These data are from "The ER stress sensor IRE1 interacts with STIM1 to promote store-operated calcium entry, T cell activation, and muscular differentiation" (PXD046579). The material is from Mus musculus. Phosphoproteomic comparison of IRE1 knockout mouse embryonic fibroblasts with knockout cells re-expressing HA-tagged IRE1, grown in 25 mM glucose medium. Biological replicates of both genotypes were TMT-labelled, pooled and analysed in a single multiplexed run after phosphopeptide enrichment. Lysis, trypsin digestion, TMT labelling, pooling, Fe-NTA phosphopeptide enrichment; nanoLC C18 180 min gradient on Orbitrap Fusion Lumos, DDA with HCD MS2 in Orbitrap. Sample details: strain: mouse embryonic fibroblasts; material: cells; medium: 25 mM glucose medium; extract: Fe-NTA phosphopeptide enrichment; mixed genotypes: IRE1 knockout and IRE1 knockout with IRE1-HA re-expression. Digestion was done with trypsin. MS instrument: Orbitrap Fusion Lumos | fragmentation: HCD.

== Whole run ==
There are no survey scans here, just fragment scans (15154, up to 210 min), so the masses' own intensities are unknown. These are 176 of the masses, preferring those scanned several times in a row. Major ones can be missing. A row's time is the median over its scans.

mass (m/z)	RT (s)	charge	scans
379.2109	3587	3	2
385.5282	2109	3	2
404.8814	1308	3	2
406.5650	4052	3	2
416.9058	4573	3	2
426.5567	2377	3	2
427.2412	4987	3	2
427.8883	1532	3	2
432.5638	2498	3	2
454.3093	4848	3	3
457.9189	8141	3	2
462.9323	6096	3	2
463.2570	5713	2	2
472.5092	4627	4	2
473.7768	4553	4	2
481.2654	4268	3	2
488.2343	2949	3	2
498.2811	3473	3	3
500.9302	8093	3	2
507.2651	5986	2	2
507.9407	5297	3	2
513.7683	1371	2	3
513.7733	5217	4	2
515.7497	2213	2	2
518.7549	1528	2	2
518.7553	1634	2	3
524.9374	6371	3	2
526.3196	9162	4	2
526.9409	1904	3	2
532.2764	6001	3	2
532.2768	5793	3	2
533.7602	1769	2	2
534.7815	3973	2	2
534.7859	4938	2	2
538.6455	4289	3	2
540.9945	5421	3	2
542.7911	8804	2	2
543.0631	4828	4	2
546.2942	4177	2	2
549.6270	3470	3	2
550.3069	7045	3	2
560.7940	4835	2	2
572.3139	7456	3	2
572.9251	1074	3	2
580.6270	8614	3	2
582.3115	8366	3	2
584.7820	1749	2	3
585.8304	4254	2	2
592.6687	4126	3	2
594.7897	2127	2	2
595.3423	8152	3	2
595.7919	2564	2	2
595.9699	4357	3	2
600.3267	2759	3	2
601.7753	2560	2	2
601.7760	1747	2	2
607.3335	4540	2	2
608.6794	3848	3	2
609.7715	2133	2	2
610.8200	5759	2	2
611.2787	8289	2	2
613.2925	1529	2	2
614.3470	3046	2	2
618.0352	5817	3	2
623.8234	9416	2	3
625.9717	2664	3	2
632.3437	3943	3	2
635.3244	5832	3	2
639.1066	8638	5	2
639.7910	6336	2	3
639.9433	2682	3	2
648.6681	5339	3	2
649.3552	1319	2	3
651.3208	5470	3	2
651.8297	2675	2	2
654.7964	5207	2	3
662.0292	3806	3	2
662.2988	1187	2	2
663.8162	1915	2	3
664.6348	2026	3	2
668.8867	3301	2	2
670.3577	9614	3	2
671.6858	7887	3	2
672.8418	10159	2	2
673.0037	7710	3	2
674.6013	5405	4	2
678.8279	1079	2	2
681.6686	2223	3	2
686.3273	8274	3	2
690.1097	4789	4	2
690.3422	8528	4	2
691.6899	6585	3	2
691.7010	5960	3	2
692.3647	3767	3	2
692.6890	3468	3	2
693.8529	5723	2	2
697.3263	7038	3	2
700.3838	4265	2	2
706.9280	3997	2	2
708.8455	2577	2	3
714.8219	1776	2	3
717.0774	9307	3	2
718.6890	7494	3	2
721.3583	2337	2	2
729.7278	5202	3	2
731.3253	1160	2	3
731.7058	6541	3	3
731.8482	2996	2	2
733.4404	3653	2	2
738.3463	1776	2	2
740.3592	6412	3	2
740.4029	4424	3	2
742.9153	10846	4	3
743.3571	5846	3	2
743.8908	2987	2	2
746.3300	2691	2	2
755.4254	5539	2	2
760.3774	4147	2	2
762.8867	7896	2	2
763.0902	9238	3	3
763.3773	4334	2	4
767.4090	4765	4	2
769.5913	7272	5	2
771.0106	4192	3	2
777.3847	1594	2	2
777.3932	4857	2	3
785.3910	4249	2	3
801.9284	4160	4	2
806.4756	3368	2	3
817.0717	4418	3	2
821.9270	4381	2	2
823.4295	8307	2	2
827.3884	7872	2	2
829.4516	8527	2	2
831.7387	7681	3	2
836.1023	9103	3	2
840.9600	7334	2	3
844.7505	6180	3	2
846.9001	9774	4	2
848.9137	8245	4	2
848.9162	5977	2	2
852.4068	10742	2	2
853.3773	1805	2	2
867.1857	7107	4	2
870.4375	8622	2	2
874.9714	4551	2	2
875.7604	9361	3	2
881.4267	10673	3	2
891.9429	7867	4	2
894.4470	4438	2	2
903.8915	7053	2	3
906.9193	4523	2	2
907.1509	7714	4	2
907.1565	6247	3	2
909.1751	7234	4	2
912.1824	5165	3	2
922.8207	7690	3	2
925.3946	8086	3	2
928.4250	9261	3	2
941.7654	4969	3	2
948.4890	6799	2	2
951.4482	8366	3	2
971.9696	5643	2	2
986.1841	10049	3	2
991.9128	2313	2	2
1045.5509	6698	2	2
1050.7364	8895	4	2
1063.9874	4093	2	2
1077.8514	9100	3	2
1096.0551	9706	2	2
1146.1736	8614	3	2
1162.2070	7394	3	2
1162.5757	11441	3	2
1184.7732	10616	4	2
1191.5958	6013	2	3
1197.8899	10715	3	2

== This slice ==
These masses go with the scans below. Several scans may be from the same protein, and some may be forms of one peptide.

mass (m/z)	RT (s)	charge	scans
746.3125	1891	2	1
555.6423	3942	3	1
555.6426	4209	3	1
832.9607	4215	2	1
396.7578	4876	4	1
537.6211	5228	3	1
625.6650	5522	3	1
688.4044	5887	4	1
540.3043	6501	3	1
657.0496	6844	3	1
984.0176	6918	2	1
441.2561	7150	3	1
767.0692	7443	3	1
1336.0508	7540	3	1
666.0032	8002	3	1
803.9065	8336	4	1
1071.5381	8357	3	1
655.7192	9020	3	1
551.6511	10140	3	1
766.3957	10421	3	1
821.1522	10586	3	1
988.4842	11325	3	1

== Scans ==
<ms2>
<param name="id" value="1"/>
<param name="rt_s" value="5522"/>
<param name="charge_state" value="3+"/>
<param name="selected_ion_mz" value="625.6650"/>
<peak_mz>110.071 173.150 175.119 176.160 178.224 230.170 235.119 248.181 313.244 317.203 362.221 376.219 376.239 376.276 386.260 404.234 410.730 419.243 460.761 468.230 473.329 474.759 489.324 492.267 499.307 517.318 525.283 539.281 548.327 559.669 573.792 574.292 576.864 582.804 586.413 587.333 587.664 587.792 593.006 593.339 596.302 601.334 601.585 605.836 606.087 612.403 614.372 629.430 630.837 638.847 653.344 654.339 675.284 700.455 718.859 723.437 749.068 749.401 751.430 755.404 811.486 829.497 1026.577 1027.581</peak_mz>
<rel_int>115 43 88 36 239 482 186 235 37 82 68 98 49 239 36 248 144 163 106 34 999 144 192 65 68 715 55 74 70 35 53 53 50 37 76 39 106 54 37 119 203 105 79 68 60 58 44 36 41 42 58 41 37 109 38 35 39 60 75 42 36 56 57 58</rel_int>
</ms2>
Fragment ions:
ion	m/z
y2	473.329
b3	517.318
cleaved tag	230.170
b2	404.234
y1	376.276
b9-H3PO4 2+	596.302
a3	489.324
internal PH	235.119
b7-H3PO4 2+	474.759
b6-H3PO4 2+	410.730
imm. H	110.071
y4	700.455
b5 2+	376.219
b1	317.203
y3	586.413
b5	751.430
b8-H3PO4 2+	539.281
b3-H2O	499.307
y7-H3PO4 iso1	1027.581
y7-H3PO4	1026.577
y5	829.497
a2	376.239
b4	614.372
p-H3PO4 3+	593.006
y5-H2O	811.486
a5	723.437
Best hit: [TMT6plex]-SSLPHS[Phospho]QENLPK[TMT6plex] (confident, 99%)

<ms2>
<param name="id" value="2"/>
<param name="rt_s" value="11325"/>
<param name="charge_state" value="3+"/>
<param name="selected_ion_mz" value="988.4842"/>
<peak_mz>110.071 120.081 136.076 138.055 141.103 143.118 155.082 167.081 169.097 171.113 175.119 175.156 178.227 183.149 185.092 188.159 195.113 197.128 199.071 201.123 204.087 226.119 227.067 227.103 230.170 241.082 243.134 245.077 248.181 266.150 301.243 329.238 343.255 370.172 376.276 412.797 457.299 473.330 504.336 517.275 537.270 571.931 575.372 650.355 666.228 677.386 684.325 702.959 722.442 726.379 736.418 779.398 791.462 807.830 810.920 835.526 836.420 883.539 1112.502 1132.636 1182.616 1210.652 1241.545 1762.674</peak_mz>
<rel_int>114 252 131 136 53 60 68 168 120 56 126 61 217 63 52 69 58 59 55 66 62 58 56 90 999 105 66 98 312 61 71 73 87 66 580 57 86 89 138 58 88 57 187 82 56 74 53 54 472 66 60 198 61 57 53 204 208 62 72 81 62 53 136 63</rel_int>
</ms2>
Fragment ions:
ion	m/z
cleaved tag	230.170
y1	376.276
y4	722.442
imm. F	120.081
b5	836.420
y5	835.526
b4	779.398
y3	575.372
y2	504.336
b8	1241.545
b2	537.270
b3	650.355
b7	1112.502
Best hit: [TMT6plex]-FC[Carbamidomethyl]LEGM[Oxidation]EESGSEGLDELIFAQK[TMT6plex] (confident, 99%)

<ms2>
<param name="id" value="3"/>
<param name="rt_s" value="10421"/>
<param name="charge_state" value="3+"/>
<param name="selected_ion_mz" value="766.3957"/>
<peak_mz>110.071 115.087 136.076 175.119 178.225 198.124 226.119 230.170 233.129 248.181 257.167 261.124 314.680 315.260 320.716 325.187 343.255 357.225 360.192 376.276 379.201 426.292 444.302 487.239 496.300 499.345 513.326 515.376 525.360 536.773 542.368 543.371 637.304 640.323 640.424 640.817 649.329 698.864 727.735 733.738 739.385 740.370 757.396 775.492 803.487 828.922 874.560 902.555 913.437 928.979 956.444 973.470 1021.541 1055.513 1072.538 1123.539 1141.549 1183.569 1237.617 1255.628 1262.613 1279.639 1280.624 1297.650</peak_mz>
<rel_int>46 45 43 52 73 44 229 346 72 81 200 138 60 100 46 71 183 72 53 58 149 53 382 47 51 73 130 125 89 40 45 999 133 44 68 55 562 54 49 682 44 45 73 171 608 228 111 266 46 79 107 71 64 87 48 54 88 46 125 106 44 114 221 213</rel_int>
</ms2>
Fragment ions:
ion	m/z
b3	543.371
p-H3PO4 3+	733.738
b5	803.487
y11-H3PO4 2+	649.329
b2	444.302
cleaved tag	230.170
b6	902.555
internal PQ	226.119
y14-H3PO4 2+	828.922
y11-H3PO4	1297.650
y4-H3PO4 2+	257.167
b1	343.255
a5	775.492
y6-H3PO4 2+	379.201
internal PY	261.124
y4-H3PO4	513.326
a3	515.376
a6	874.560
a1	315.260
b3-H2O	525.360
y16-H3PO4 2+	928.979
y6-H3PO4	757.396
internal PY-CO	233.129
y3-H3PO4	357.225
y8-H3PO4	973.470
internal VPQ	325.187
b4	640.424
y5-H3PO4 2+	314.680
y12-H3PO4 2+	698.864
b2-H2O	426.292
internal VPY	360.192
y1	175.119
y9-H3PO4	1072.538
y8-H3PO4 2+	487.239
internal PQ-CO	198.124
imm. Y	136.076
y9-H3PO4 2+	536.773
Best hit: [TMT6plex]-LTVPYVPQVTDEDRLS[Phospho]R (confident, 99%)

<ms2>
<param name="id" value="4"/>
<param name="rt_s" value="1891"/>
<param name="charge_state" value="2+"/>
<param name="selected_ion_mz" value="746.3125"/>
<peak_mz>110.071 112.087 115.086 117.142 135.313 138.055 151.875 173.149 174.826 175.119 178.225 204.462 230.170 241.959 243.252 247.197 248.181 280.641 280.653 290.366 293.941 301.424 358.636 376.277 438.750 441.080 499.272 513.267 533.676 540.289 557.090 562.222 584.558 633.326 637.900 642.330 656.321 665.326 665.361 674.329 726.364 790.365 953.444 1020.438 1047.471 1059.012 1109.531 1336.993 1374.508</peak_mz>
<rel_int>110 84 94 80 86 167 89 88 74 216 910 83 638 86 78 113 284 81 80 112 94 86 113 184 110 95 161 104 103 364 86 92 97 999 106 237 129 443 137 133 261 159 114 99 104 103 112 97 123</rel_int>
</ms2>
Fragment ions:
ion	m/z
cleaved tag	230.170
y1	175.119
b5	790.365
imm. R-NH3	112.087
Best hit: [TMT6plex]-ESSQEGS[Phospho]TSDR (unlikely, 15%); or [TMT6plex]-ESSQEGSTS[Phospho]DR (unlikely, 10%); or [TMT6plex]-ESSQEGST[Phospho]SDR (unlikely, 5%); or [TMT6plex]-ESS[Phospho]QEGSTSDR (unlikely, 5%); or none of these (likely, 65%)
The fragments leave the site open.

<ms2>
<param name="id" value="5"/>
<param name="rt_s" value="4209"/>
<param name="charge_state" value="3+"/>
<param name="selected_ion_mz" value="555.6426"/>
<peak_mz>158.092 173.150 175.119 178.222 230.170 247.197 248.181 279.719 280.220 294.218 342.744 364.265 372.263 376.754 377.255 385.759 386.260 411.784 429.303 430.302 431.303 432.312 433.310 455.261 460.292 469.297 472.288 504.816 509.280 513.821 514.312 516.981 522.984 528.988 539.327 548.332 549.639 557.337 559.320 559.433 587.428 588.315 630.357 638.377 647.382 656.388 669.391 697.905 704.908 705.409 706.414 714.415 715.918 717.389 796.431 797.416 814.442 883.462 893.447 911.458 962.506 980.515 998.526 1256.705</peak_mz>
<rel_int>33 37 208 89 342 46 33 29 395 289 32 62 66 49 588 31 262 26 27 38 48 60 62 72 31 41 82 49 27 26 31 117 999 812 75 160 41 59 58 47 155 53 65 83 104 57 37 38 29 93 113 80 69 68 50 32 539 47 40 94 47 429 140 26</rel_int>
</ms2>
Fragment ions:
ion	m/z
p-H3PO4 3+	522.984
b3-H3PO4 2+	377.255
y8	814.442
y10-H3PO4	980.515
cleaved tag	230.170
b1 2+	294.218
y1	175.119
b7-H3PO4 2+	548.332
b1	587.428
b9-H3PO4 2+	647.382
y4	472.288
y4-NH3	455.261
y7	717.389
y6	630.357
y5	559.320
b7-H2O 2+	588.315
y8-H2O	796.431
b6-H3PO4 2+	504.816
y9-H3PO4	883.462
a1	559.433
b5-H3PO4 2+	469.297
p-H2O 3+	549.639
y1-NH3	158.092
y8-NH3	797.416
b2 2+	342.744
b5-H2O 2+	509.280
Best hit: [TMT6plex]-K[TMT6plex]PS[Phospho]PSASPTVR (confident, 99%)

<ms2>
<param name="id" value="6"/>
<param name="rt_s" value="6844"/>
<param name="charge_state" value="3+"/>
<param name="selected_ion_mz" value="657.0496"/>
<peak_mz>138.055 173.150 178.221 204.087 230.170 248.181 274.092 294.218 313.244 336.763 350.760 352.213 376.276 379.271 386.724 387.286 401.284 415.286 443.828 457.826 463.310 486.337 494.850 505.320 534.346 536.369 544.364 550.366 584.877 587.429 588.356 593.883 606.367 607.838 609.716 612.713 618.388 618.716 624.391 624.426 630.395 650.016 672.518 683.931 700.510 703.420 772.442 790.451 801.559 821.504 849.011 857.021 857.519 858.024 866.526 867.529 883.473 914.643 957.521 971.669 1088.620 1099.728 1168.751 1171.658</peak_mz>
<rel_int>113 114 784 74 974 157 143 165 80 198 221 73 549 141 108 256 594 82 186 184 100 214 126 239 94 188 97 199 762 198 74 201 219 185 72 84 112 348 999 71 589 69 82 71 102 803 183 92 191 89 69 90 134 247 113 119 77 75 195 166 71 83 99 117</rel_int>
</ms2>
Fragment ions:
ion	m/z
p-H3PO4 3+	624.391
cleaved tag	230.170
y4	703.420
b7-H3PO4 2+	584.877
b3 2+	401.284
y1	376.276
y2	505.320
b2 2+	350.760
y3	606.367
b5 2+	486.337
b6 2+	550.366
b1	587.429
y7-H3PO4	957.521
b3	801.559
b4 2+	457.826
y5-H3PO4	772.442
b5	971.669
b1 2+	294.218
y9-H3PO4	1171.658
y5-H3PO4 2+	386.724
b2	700.510
b7-H3PO4	1168.751
b6	1099.728
a2	672.518
b4	914.643
y3-H2O	588.356
y4 2+	352.213
b9-H3PO4 2+	683.931
Best hit: [TMT6plex]-K[TMT6plex]ITIGQS[Phospho]PTEK[TMT6plex] (confident, 99%)

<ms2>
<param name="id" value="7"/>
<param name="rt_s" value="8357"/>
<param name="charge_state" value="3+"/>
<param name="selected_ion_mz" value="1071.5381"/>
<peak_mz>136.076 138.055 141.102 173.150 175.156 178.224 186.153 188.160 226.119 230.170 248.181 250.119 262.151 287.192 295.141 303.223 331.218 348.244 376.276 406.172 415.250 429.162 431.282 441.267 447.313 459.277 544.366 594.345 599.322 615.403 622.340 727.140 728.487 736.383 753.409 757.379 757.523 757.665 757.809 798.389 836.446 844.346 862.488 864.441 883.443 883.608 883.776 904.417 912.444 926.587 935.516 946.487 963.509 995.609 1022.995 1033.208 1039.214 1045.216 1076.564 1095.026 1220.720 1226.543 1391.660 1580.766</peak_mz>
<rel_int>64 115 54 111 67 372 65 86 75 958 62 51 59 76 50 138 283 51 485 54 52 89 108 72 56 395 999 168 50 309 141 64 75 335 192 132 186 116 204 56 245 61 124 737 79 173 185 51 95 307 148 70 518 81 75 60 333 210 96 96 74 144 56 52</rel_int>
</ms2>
Fragment ions:
ion	m/z
y3	544.366
cleaved tag	230.170
b5	864.441
b6	963.509
y1	376.276
b2	459.277
b4	736.383
y4	615.403
y7	926.587
b1	331.218
a5	836.446
a3	594.345
a6	935.516
b3	622.340
a1	303.223
y14-H3PO4 2+	862.488
a2	431.282
b17-H3PO4 2+	1095.026
y8-NH3	1076.564
b13 2+	912.444
internal PSED	429.162
y8-H3PO4	995.609
internal PQ	226.119
y5	728.487
y10-H3PO4	1220.720
b2-H2O	441.267
b6-NH3	946.487
imm. Y	136.076
y2	447.313
b10	1391.660
internal QYN	406.172
Best hit: [TMT6plex]-TQYNQVPSEDFERAPQS[Phospho]PTLAPAK[TMT6plex] (confident, 99%)

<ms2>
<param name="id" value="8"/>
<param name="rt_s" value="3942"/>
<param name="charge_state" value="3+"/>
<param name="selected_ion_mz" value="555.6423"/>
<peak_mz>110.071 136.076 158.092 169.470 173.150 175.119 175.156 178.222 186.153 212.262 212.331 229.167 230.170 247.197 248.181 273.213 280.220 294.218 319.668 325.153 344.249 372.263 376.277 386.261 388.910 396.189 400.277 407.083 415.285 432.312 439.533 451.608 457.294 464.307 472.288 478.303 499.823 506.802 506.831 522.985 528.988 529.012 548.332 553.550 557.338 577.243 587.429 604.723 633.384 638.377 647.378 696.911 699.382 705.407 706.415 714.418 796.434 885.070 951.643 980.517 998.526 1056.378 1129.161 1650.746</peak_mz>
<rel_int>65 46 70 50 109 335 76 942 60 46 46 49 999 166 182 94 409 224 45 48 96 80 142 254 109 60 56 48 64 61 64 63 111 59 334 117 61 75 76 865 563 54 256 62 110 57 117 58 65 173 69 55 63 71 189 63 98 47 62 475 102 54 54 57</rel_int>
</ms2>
Same precursor as scan 5, but 4 min earlier. A modification may sit on another residue here, which would move the fragments between the two sites. Recurring here: scan 5's b1, b1 2+, y1 and y4.
Fragment ions:
ion	m/z
cleaved tag	230.170
p-H3PO4 3+	522.985
y10-H3PO4	980.517
y1	175.119
y4	472.288
b7-H3PO4 2+	548.332
b3 2+	386.261
b1 2+	294.218
b5 2+	478.303
b1	587.429
y8-H3PO4	796.434
y1-NH3	158.092
b9-H3PO4 2+	647.378
y7-H3PO4	699.382
b10-H3PO4 2+	696.911
Best hit: [TMT6plex]-K[TMT6plex]PSPSAS[Phospho]PTVR (confident, 98%)

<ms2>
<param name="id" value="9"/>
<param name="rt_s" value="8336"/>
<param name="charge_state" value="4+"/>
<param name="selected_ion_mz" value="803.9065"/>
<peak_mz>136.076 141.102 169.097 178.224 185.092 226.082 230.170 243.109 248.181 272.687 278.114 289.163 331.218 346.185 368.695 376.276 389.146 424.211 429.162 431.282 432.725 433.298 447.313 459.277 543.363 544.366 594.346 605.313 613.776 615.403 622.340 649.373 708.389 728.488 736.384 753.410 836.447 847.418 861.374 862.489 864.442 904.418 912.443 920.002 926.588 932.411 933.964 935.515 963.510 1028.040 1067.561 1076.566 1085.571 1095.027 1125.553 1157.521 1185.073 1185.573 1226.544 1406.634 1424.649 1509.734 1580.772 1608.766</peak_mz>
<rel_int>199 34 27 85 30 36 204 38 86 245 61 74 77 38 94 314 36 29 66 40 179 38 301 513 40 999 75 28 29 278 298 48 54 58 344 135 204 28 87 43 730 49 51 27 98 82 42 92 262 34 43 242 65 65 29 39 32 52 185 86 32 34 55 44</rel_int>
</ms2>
The same neutral mass as scan 7, at another charge and at about the same time. Recurring here: that scan's b6, b13 2+, y1, y2, y3, y4, y5 and y7.
Fragment ions:
ion	m/z
y3	544.366
b5	864.442
b2	459.277
b4	736.384
y1	376.276
y2	447.313
b3	622.340
y4	615.403
b6	963.510
y3 2+	272.687
y8-NH3	1076.566
a5	836.447
cleaved tag	230.170
imm. Y	136.076
y7	926.588
a6	935.515
b1	331.218
a3	594.346
internal PSED	429.162
b17-H3PO4 2+	1095.027
internal YN	278.114
y5	728.488
a4	708.389
b13 2+	912.443
y14-H3PO4 2+	862.489
a2	431.282
internal NQ	243.109
y17-H3PO4 2+	1028.040
internal AP-CO	141.102
internal PS	185.092
y18 2+	1125.553
b3-NH3	605.313
b5-NH3	847.418
internal AP	169.097
y15-H3PO4 2+	920.002
Best hit: [TMT6plex]-TQYNQVPSEDFERAPQS[Phospho]PTLAPAK[TMT6plex] (confident, 99%)

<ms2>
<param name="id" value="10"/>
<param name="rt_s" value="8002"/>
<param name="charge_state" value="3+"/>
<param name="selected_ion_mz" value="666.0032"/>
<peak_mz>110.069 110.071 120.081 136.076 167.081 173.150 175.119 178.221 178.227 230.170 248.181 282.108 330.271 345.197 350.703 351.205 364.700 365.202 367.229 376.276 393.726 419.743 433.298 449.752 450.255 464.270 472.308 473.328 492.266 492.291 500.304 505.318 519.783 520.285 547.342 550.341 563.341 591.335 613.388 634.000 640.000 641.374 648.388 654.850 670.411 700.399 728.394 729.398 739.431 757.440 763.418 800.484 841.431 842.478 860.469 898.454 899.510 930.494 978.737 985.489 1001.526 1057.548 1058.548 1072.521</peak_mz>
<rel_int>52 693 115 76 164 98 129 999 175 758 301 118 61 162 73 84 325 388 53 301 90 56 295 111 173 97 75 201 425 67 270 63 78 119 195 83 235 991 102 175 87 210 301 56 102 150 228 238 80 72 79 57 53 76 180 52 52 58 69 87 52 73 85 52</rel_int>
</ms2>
Fragment ions:
ion	m/z
b3	591.335
cleaved tag	230.170
imm. H	110.071
b2	492.266
b4 2+	364.700
y1	376.276
y4	648.388
y2	433.298
a3	563.341
b4	728.394
y3	547.342
y6	860.469
b1	345.197
a4	700.399
imm. F	120.081
b6 2+	449.752
a2	464.270
y9-H3PO4 iso1	1058.548
y5	763.418
b8-H3PO4 2+	519.783
y9-H3PO4	1057.548
Best hit: [TMT6plex]-DFVHLGAS[Phospho]PDTNGK[TMT6plex] (confident, 99%)

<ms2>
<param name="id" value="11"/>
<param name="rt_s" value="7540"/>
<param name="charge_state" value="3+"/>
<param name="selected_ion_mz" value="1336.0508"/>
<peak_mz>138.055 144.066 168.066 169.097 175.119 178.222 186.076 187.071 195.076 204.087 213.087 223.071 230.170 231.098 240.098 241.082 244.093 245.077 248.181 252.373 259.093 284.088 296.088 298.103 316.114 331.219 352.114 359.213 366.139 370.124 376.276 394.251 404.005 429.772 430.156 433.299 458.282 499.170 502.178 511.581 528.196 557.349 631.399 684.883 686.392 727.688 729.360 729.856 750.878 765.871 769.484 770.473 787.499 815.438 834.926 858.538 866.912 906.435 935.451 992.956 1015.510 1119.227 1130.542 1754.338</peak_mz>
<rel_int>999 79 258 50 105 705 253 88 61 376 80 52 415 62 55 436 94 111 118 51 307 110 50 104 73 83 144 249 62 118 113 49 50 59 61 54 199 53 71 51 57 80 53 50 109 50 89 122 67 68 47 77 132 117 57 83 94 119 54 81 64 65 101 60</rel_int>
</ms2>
Fragment ions:
ion	m/z
cleaved tag	230.170
b1	359.213
b2	458.282
y1	376.276
b4	686.392
a1	331.219
b3	557.349
y2	433.299
Best hit: [TMT6plex]-EVVEY[Phospho]MVQHFK[TMT6plex]PQIFGDRK[TMT6plex]PVYDGK[TMT6plex] (likely, 65%); or [TMT6plex]-EVVEYMVQHFK[TMT6plex]PQIFGDRK[TMT6plex]PVY[Phospho]DGK[TMT6plex] (unlikely, 15%); or none of these (unlikely, 20%)
The fragments leave the site open.

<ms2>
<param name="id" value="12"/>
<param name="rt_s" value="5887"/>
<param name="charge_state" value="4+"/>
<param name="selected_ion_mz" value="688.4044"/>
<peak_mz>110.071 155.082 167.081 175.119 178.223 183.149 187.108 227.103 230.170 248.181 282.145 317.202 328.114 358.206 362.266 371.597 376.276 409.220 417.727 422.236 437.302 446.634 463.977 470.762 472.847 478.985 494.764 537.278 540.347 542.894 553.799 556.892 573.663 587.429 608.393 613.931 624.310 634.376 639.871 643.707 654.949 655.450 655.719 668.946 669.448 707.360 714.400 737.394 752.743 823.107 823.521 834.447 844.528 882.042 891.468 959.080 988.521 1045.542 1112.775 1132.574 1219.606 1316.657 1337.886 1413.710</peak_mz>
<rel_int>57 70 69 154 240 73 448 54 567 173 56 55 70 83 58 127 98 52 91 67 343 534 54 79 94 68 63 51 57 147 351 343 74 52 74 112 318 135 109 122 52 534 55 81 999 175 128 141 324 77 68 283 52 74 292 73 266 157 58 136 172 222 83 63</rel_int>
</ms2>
Fragment ions:
ion	m/z
b6 2+	669.448
cleaved tag	230.170
b6 3+	446.634
b4 2+	556.892
y5	624.310
y8	891.468
y7	834.447
y9	988.521
y13	1316.657
y14 2+	707.360
y12	1219.606
y10	1045.542
y1	175.119
y6	737.394
y11	1132.574
b4 3+	371.597
b2 2+	472.847
y7 2+	417.727
b6	1337.886
b11 2+	882.042
b13 2+	959.080
internal GP	155.082
b7 3+	478.985
y9 2+	494.764
y14	1413.710
b4	1112.775
b9 3+	540.347
internal PPS	282.145
b10-H2O 2+	844.528
y3	409.220
b1	587.429
y4	537.278
Best hit: [TMT6plex]-K[TMT6plex]K[TMT6plex]PAPQPPSSGPGPLSQAYR (confident, 99%)

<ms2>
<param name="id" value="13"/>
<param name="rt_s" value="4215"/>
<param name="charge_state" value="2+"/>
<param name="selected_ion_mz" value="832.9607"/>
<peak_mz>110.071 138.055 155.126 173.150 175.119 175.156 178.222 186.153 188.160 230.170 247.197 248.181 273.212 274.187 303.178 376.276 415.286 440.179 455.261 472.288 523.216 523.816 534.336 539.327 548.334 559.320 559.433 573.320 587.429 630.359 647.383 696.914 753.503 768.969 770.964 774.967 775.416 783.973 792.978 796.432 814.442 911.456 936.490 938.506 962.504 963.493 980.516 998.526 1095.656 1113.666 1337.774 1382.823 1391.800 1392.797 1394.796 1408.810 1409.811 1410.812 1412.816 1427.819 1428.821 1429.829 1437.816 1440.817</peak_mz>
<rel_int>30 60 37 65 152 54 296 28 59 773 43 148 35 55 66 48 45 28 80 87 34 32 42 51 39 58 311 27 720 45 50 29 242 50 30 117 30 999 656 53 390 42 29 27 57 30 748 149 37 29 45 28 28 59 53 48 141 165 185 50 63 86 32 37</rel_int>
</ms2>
Same neutral mass as scan 5, in a different charge state and at about the same time. Recurring here: that scan's b1, y1, y4, y5, y6 and y8.
Fragment ions:
ion	m/z
p-H3PO4 2+	783.973
cleaved tag	230.170
y10-H3PO4	980.516
b1	587.429
y8	814.442
a1	559.433
b3-H3PO4	753.503
y1	175.119
y4	472.288
y4-NH3	455.261
y5	559.320
y2	274.187
y8-H2O	796.432
b9-H3PO4 2+	647.383
y6	630.359
b7-H3PO4 2+	548.334
b7-H3PO4	1095.656
b10-H3PO4 2+	696.914
Best hit: [TMT6plex]-K[TMT6plex]PS[Phospho]PSASPTVR (confident, 99%)

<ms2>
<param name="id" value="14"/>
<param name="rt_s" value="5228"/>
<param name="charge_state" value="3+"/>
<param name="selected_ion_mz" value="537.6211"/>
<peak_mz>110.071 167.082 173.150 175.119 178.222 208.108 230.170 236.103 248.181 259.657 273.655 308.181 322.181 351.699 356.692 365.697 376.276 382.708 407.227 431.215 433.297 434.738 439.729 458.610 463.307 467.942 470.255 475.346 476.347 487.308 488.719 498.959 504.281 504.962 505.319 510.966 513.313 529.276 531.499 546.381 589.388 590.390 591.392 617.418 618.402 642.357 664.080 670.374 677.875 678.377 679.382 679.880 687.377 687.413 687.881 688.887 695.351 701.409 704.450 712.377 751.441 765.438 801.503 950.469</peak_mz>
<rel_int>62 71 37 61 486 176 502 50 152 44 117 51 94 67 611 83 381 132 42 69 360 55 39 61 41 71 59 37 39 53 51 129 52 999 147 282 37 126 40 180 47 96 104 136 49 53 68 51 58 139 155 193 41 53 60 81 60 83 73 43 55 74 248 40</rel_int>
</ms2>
Fragment ions:
ion	m/z
p-H3PO4 3+	504.962
b4-H3PO4 2+	356.692
cleaved tag	230.170
y1	376.276
y2	433.297
y6	801.503
y3	546.381
y4	617.418
b2-NH3	529.276
b2 2+	273.655
b3 2+	322.181
y5	704.450
b6-H2O 2+	488.719
b4-H3PO4	712.377
Best hit: [TMT6plex]-C[Carbamidomethyl]RPS[Phospho]PSALGK[TMT6plex] (confident, 99%)

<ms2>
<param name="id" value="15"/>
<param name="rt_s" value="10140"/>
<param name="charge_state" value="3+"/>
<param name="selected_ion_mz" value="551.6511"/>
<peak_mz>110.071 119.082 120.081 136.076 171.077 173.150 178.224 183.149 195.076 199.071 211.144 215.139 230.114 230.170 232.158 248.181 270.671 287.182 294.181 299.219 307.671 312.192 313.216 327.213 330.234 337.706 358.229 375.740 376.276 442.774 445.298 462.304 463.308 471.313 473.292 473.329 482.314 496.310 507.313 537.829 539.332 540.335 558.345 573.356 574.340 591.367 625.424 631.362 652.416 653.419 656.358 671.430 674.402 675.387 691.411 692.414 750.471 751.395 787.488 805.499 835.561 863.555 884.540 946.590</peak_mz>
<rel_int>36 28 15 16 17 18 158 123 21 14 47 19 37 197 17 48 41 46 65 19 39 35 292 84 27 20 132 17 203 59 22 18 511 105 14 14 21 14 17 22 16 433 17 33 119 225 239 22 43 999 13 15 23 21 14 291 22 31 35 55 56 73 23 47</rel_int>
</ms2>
Fragment ions:
ion	m/z
b4-H3PO4	653.419
y2	463.308
b3-H3PO4	540.335
y4	692.414
y3	591.367
y1	376.276
cleaved tag	230.170
b1	358.229
internal LP-CO	183.149
y3-NH3	574.340
b2	471.313
b6-H3PO4	863.555
internal PLT-H2O	294.181
y6-H2O 2+	442.774
y5	805.499
internal LP	211.144
y3-H2O 2+	287.182
internal TQ	230.114
y5-H2O	787.488
internal PLT	312.192
y3-H2O	573.356
b4	751.395
a1	330.234
y4-H2O	674.402
y6-H2O	884.540
b5-H3PO4	750.471
y2-H2O	445.298
y4-NH3	675.387
y4-H2O 2+	337.706
internal LT	215.139
y2 2+	232.158
Best hit: [TMT6plex]-QLS[Phospho]LPLTQSK[TMT6plex] (confident, 99%)

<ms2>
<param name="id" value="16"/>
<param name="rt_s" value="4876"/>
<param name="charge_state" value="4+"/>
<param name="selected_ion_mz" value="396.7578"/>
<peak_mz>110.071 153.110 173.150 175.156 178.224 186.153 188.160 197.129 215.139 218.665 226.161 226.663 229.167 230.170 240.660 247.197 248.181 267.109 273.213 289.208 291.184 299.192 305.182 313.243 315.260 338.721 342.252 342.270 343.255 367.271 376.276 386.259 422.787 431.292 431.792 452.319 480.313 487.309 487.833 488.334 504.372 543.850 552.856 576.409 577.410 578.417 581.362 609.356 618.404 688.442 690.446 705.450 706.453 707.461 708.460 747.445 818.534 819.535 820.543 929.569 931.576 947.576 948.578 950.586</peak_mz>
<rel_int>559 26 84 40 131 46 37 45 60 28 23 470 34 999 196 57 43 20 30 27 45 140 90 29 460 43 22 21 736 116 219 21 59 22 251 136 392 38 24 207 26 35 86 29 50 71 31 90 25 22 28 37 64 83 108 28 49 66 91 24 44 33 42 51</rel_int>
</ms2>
Fragment ions:
ion	m/z
cleaved tag	230.170
imm. H	110.071
b2	480.313
y3 2+	431.792
y1	376.276
y4 2+	488.334
b2 2+	240.660
a2	452.319
b3 2+	305.182
b3	609.356
y5 2+	552.856
y3-H2O 2+	422.787
y2-H2O	487.309
y5-H2O 2+	543.850
a3	581.362
Best hit: [TMT6plex]-HLELK[TMT6plex]EK[TMT6plex] (probable, 90%); or [TMT6plex]-LHELK[TMT6plex]EK[TMT6plex] (unlikely, 5%)
The order of two neighbouring residues is in doubt.

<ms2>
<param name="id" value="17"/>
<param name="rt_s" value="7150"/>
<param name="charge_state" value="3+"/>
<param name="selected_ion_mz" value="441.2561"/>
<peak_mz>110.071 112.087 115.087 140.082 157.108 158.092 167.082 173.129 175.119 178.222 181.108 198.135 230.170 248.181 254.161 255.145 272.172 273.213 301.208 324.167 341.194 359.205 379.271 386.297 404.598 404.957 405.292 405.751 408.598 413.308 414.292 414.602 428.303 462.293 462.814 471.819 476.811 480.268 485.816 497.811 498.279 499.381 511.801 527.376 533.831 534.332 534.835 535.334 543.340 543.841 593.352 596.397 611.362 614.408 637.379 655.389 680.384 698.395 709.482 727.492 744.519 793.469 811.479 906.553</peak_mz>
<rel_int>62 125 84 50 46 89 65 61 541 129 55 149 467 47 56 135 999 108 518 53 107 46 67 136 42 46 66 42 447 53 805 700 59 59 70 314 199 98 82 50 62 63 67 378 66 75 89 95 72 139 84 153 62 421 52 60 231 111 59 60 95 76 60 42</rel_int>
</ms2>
Fragment ions:
ion	m/z
y2	272.172
b2	414.292
y1	175.119
b1	301.208
cleaved tag	230.170
p-H3PO4 3+	408.598
b4	614.408
b3	527.376
b7-H3PO4 2+	476.811
b4-H2O	596.397
a2	386.297
y2-NH3	255.145
imm. R-NH3	112.087
a1	273.213
y3-H3PO4	341.194
y1-NH3	158.092
a3	499.381
b5	727.492
b5-H2O	709.482
y8-H3PO4 2+	462.293
y2-H2O	254.161
y1-H2O	157.108
y7-H3PO4 2+	405.751
Best hit: [TMT6plex]-ALLSLRS[Phospho]PR (probable, 90%); or [TMT6plex]-ALLS[Phospho]LRSPR (unlikely, 10%)
The fragments leave the site open.

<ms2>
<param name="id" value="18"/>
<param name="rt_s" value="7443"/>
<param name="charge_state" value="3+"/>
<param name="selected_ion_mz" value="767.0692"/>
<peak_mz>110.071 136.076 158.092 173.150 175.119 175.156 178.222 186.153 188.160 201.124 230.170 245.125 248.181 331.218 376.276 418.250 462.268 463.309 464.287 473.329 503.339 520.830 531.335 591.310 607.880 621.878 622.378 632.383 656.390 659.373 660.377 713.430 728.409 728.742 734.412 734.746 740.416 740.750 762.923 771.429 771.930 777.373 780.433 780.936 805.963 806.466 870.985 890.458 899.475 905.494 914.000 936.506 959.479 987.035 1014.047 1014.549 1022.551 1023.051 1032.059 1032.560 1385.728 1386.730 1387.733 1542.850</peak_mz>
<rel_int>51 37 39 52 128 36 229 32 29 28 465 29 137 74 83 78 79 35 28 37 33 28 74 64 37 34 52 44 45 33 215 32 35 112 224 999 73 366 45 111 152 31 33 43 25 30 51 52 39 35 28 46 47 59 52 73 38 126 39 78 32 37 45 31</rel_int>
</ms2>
Fragment ions:
ion	m/z
cleaved tag	230.170
p-H3PO4 3+	734.412
b4	660.377
y12-H3PO4 2+ iso1	771.930
y1	175.119
y12-H3PO4 2+	771.429
y4	462.268
b2	418.250
b1	331.218
b3	531.335
y5	591.310
b7 2+ iso1	622.378
y8	890.458
y9-H3PO4	959.479
b8-H3PO4 2+	656.390
a4	632.383
y1-NH3	158.092
b7 2+	621.878
a3	503.339
y7	777.373
b11-H3PO4 2+ iso1	806.466
y2-NH3	245.125
b13-H3PO4 2+	914.000
b11-H3PO4 2+	805.963
Best hit: [TMT6plex]-TSLEPQK[TMT6plex]S[Phospho]LGEESLSR (confident, 99%)

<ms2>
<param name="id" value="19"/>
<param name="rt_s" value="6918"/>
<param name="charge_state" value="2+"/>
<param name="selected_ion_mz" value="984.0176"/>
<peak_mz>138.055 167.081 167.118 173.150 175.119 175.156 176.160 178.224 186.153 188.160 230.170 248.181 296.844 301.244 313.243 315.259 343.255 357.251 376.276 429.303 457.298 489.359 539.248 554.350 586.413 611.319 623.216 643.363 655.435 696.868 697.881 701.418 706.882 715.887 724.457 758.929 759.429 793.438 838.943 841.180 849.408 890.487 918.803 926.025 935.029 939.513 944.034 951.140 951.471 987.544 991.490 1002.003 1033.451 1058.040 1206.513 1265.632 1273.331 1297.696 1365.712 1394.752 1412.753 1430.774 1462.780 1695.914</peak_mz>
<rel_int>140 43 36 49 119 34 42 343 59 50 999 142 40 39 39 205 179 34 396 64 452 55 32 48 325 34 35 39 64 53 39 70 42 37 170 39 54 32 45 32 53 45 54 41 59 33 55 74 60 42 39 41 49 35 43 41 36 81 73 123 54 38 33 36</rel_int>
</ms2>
Fragment ions:
ion	m/z
cleaved tag	230.170
b2	457.298
y1	376.276
y3	586.413
a1	315.259
b1	343.255
a2	429.303
y4-H3PO4	655.435
p-H3PO4 2+	935.029
y2	489.359
y13-H3PO4	1412.753
b3	554.350
y13-H3PO4 2+	706.882
b8	939.513
Best hit: [TMT6plex]-INPPSSGGTSSS[Phospho]PIK[TMT6plex] (probable, 85%); or [TMT6plex]-INPPSSGGTS[Phospho]SSPIK[TMT6plex] (unlikely, 5%); or [TMT6plex]-INPPSSGGTSS[Phospho]SPIK[TMT6plex] (unlikely, 5%)
The fragments leave the site open.

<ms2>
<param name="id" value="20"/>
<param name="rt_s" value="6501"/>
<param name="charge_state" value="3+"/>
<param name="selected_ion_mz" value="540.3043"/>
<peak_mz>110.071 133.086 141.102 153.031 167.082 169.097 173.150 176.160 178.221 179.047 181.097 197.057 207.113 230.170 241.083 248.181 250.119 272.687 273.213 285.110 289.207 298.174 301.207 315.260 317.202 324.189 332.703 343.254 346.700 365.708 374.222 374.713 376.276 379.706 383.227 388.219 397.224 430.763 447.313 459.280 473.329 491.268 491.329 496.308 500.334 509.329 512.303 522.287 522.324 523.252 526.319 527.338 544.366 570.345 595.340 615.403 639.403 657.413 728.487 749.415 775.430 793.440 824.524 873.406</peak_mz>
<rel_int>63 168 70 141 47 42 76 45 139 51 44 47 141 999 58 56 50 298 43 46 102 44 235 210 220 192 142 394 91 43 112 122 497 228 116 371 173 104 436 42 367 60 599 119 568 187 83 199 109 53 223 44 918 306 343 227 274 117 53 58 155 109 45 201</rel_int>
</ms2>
Relative to scan 7, this peptide measures about 1593.70 Da lighter. The peaks in common include scan 7's y1, y2, y3, y4 and y5.
Fragment ions:
ion	m/z
cleaved tag	230.170
y3	544.366
y1	376.276
y2	447.313
b4-H3PO4	595.340
y3 2+	272.687
b1	301.207
y4	615.403
b3	526.319
b6-H2O	873.406
internal PTLA	383.227
b6-H3PO4	793.440
y5	728.487
y3-NH3	527.338
a1	273.213
Best hit: [TMT6plex]-APQS[Phospho]PTLAPAK[TMT6plex] (confident, 99%)

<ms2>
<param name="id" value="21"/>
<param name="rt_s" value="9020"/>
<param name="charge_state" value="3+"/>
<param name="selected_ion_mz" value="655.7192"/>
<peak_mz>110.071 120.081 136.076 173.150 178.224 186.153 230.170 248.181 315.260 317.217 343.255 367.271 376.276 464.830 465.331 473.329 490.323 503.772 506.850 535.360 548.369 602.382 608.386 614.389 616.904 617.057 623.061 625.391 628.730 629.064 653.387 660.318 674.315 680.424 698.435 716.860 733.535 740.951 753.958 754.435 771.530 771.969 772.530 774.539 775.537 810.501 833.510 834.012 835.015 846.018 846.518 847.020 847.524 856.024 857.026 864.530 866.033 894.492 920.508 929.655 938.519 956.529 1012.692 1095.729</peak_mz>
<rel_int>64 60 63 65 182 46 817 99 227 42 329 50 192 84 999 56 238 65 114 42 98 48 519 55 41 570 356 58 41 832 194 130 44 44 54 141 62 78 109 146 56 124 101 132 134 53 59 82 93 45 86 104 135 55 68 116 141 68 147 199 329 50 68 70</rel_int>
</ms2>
Fragment ions:
ion	m/z
y4 2+	465.331
cleaved tag	230.170
p-H3PO4 3+	623.061
b1	343.255
b6-H3PO4	938.519
b2	490.323
a1	315.260
y4	929.655
b3	653.387
y1	376.276
b4	754.435
y5-H3PO4 2+	506.850
y5-H3PO4	1012.692
imm. Y	136.076
y2	733.535
imm. F	120.081
a3	625.391
y2 2+	367.271
Best hit: [TMT6plex]-IFYTTT[Phospho]PVK[TMT6plex]K[TMT6plex] (confident, 98%)

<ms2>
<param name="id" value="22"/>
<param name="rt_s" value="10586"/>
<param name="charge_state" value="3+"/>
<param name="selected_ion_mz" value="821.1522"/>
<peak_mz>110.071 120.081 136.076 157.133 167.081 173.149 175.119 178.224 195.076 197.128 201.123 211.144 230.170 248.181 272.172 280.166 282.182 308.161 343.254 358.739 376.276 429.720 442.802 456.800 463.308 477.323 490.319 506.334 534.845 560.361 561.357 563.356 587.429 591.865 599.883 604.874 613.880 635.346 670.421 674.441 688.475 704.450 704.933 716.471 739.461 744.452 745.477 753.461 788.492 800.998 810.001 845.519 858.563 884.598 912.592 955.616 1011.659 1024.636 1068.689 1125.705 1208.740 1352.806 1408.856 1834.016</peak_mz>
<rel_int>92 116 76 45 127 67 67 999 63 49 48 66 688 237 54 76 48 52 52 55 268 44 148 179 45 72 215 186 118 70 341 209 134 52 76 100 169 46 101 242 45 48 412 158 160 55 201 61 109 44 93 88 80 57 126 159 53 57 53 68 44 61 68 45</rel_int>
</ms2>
Fragment ions:
ion	m/z
cleaved tag	230.170
b10-H3PO4 2+	704.933
y3	561.357
y1	376.276
y4	674.441
y2	490.319
b7 2+	563.356
y5	745.477
b5 2+	506.334
b4 2+	456.800
b8 2+	613.880
y7	955.616
b2	716.471
b1	587.429
b4	912.592
b6 2+	534.845
p-H3PO4 3+	788.492
b9 2+	670.421
b8-H2O 2+	604.874
b12-H3PO4 2+	810.001
b13-H3PO4 2+	845.519
y6	858.563
b7	1125.705
b10-H3PO4	1408.856
internal PL	211.144
b11-H3PO4 2+	753.461
y12-H3PO4	1352.806
y8-H3PO4	1024.636
a4	884.598
b2 2+	358.739
b6	1068.689
b5	1011.659
internal PV	197.128
internal PLA	282.182
a2	688.475
b8-H2O	1208.740
Best hit: [TMT6plex]-K[TMT6plex]EPVVGGTLS[Phospho]PLALANK[TMT6plex] (confident, 99%)

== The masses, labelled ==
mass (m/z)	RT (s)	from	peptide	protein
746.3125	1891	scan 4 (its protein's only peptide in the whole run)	[TMT6plex]-ESSQEGS[Phospho]TSDR (only a guess)	Sema3d, if the peptide is right (rests on one peptide)
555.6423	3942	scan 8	[TMT6plex]-K[TMT6plex]PSPSAS[Phospho]PTVR	Micall1
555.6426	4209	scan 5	[TMT6plex]-K[TMT6plex]PS[Phospho]PSASPTVR	Micall1
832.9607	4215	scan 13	[TMT6plex]-K[TMT6plex]PS[Phospho]PSASPTVR	Micall1
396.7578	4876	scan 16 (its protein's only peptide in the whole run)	[TMT6plex]-HLELK[TMT6plex]EK[TMT6plex]	Naa10 (rests on one peptide)
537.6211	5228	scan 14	[TMT6plex]-C[Carbamidomethyl]RPS[Phospho]PSALGK[TMT6plex]	Plcb3
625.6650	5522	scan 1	[TMT6plex]-SSLPHS[Phospho]QENLPK[TMT6plex]	Irf3
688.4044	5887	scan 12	[TMT6plex]-K[TMT6plex]K[TMT6plex]PAPQPPSSGPGPLSQAYR	Micall1
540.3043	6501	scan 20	[TMT6plex]-APQS[Phospho]PTLAPAK[TMT6plex]	Cxadr
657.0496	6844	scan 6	[TMT6plex]-K[TMT6plex]ITIGQS[Phospho]PTEK[TMT6plex]	Mthfd1
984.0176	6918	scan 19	[TMT6plex]-INPPSSGGTSSS[Phospho]PIK[TMT6plex] (site uncertain)	Pou2f1
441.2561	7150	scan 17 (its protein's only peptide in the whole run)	[TMT6plex]-ALLSLRS[Phospho]PR (site uncertain)	Maged2 (rests on one peptide)
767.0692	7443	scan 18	[TMT6plex]-TSLEPQK[TMT6plex]S[Phospho]LGEESLSR	Plcb3
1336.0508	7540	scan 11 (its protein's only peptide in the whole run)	[TMT6plex]-EVVEY[Phospho]MVQHFK[TMT6plex]PQIFGDRK[TMT6plex]PVYDGK[TMT6plex] (uncertain)	Ago1, if the peptide is right (rests on one peptide)
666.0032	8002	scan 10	[TMT6plex]-DFVHLGAS[Phospho]PDTNGK[TMT6plex]	Irf3
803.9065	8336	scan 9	[TMT6plex]-TQYNQVPSEDFERAPQS[Phospho]PTLAPAK[TMT6plex]	Cxadr
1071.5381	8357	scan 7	[TMT6plex]-TQYNQVPSEDFERAPQS[Phospho]PTLAPAK[TMT6plex]	Cxadr
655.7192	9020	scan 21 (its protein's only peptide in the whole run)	[TMT6plex]-IFYTTT[Phospho]PVK[TMT6plex]K[TMT6plex]	Lactb2 (rests on one peptide)
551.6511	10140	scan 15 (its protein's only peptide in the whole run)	[TMT6plex]-QLS[Phospho]LPLTQSK[TMT6plex]	Mtmr12 (rests on one peptide)
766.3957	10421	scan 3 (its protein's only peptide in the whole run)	[TMT6plex]-LTVPYVPQVTDEDRLS[Phospho]R	Efr3a (rests on one peptide)
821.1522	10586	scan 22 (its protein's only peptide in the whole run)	[TMT6plex]-K[TMT6plex]EPVVGGTLS[Phospho]PLALANK[TMT6plex]	Per1 (rests on one peptide)
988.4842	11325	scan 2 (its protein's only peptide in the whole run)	[TMT6plex]-FC[Carbamidomethyl]LEGM[Oxidation]EESGSEGLDELIFAQK[TMT6plex]	Cndp2 (rests on one peptide)

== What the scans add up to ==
- Scans 1 and 10: 2 peptides of Interferon regulatory factor 3 (Irf3, P70671). These scans cover residues 116-141 of its 419 residues.
- Scans 5, 8, 12 and 13: 2 peptides of MICAL-like protein 1 (Micall1, Q8BGT6). These scans cover residues 377-396 and 645-655 of its 870 residues.
- Scans 7, 9 and 20: 2 peptides of Coxsackievirus and adenovirus receptor homolog (Cxadr, P97792). These scans cover residues 316-339 of its 365 residues.
- Scans 14 and 18: 2 peptides of 1-phosphatidylinositol 4,5-bisphosphate phosphodiesterase beta-3 (Plcb3, P51432). These scans cover residues 530-545 and 1006-1015 of its 1234 residues.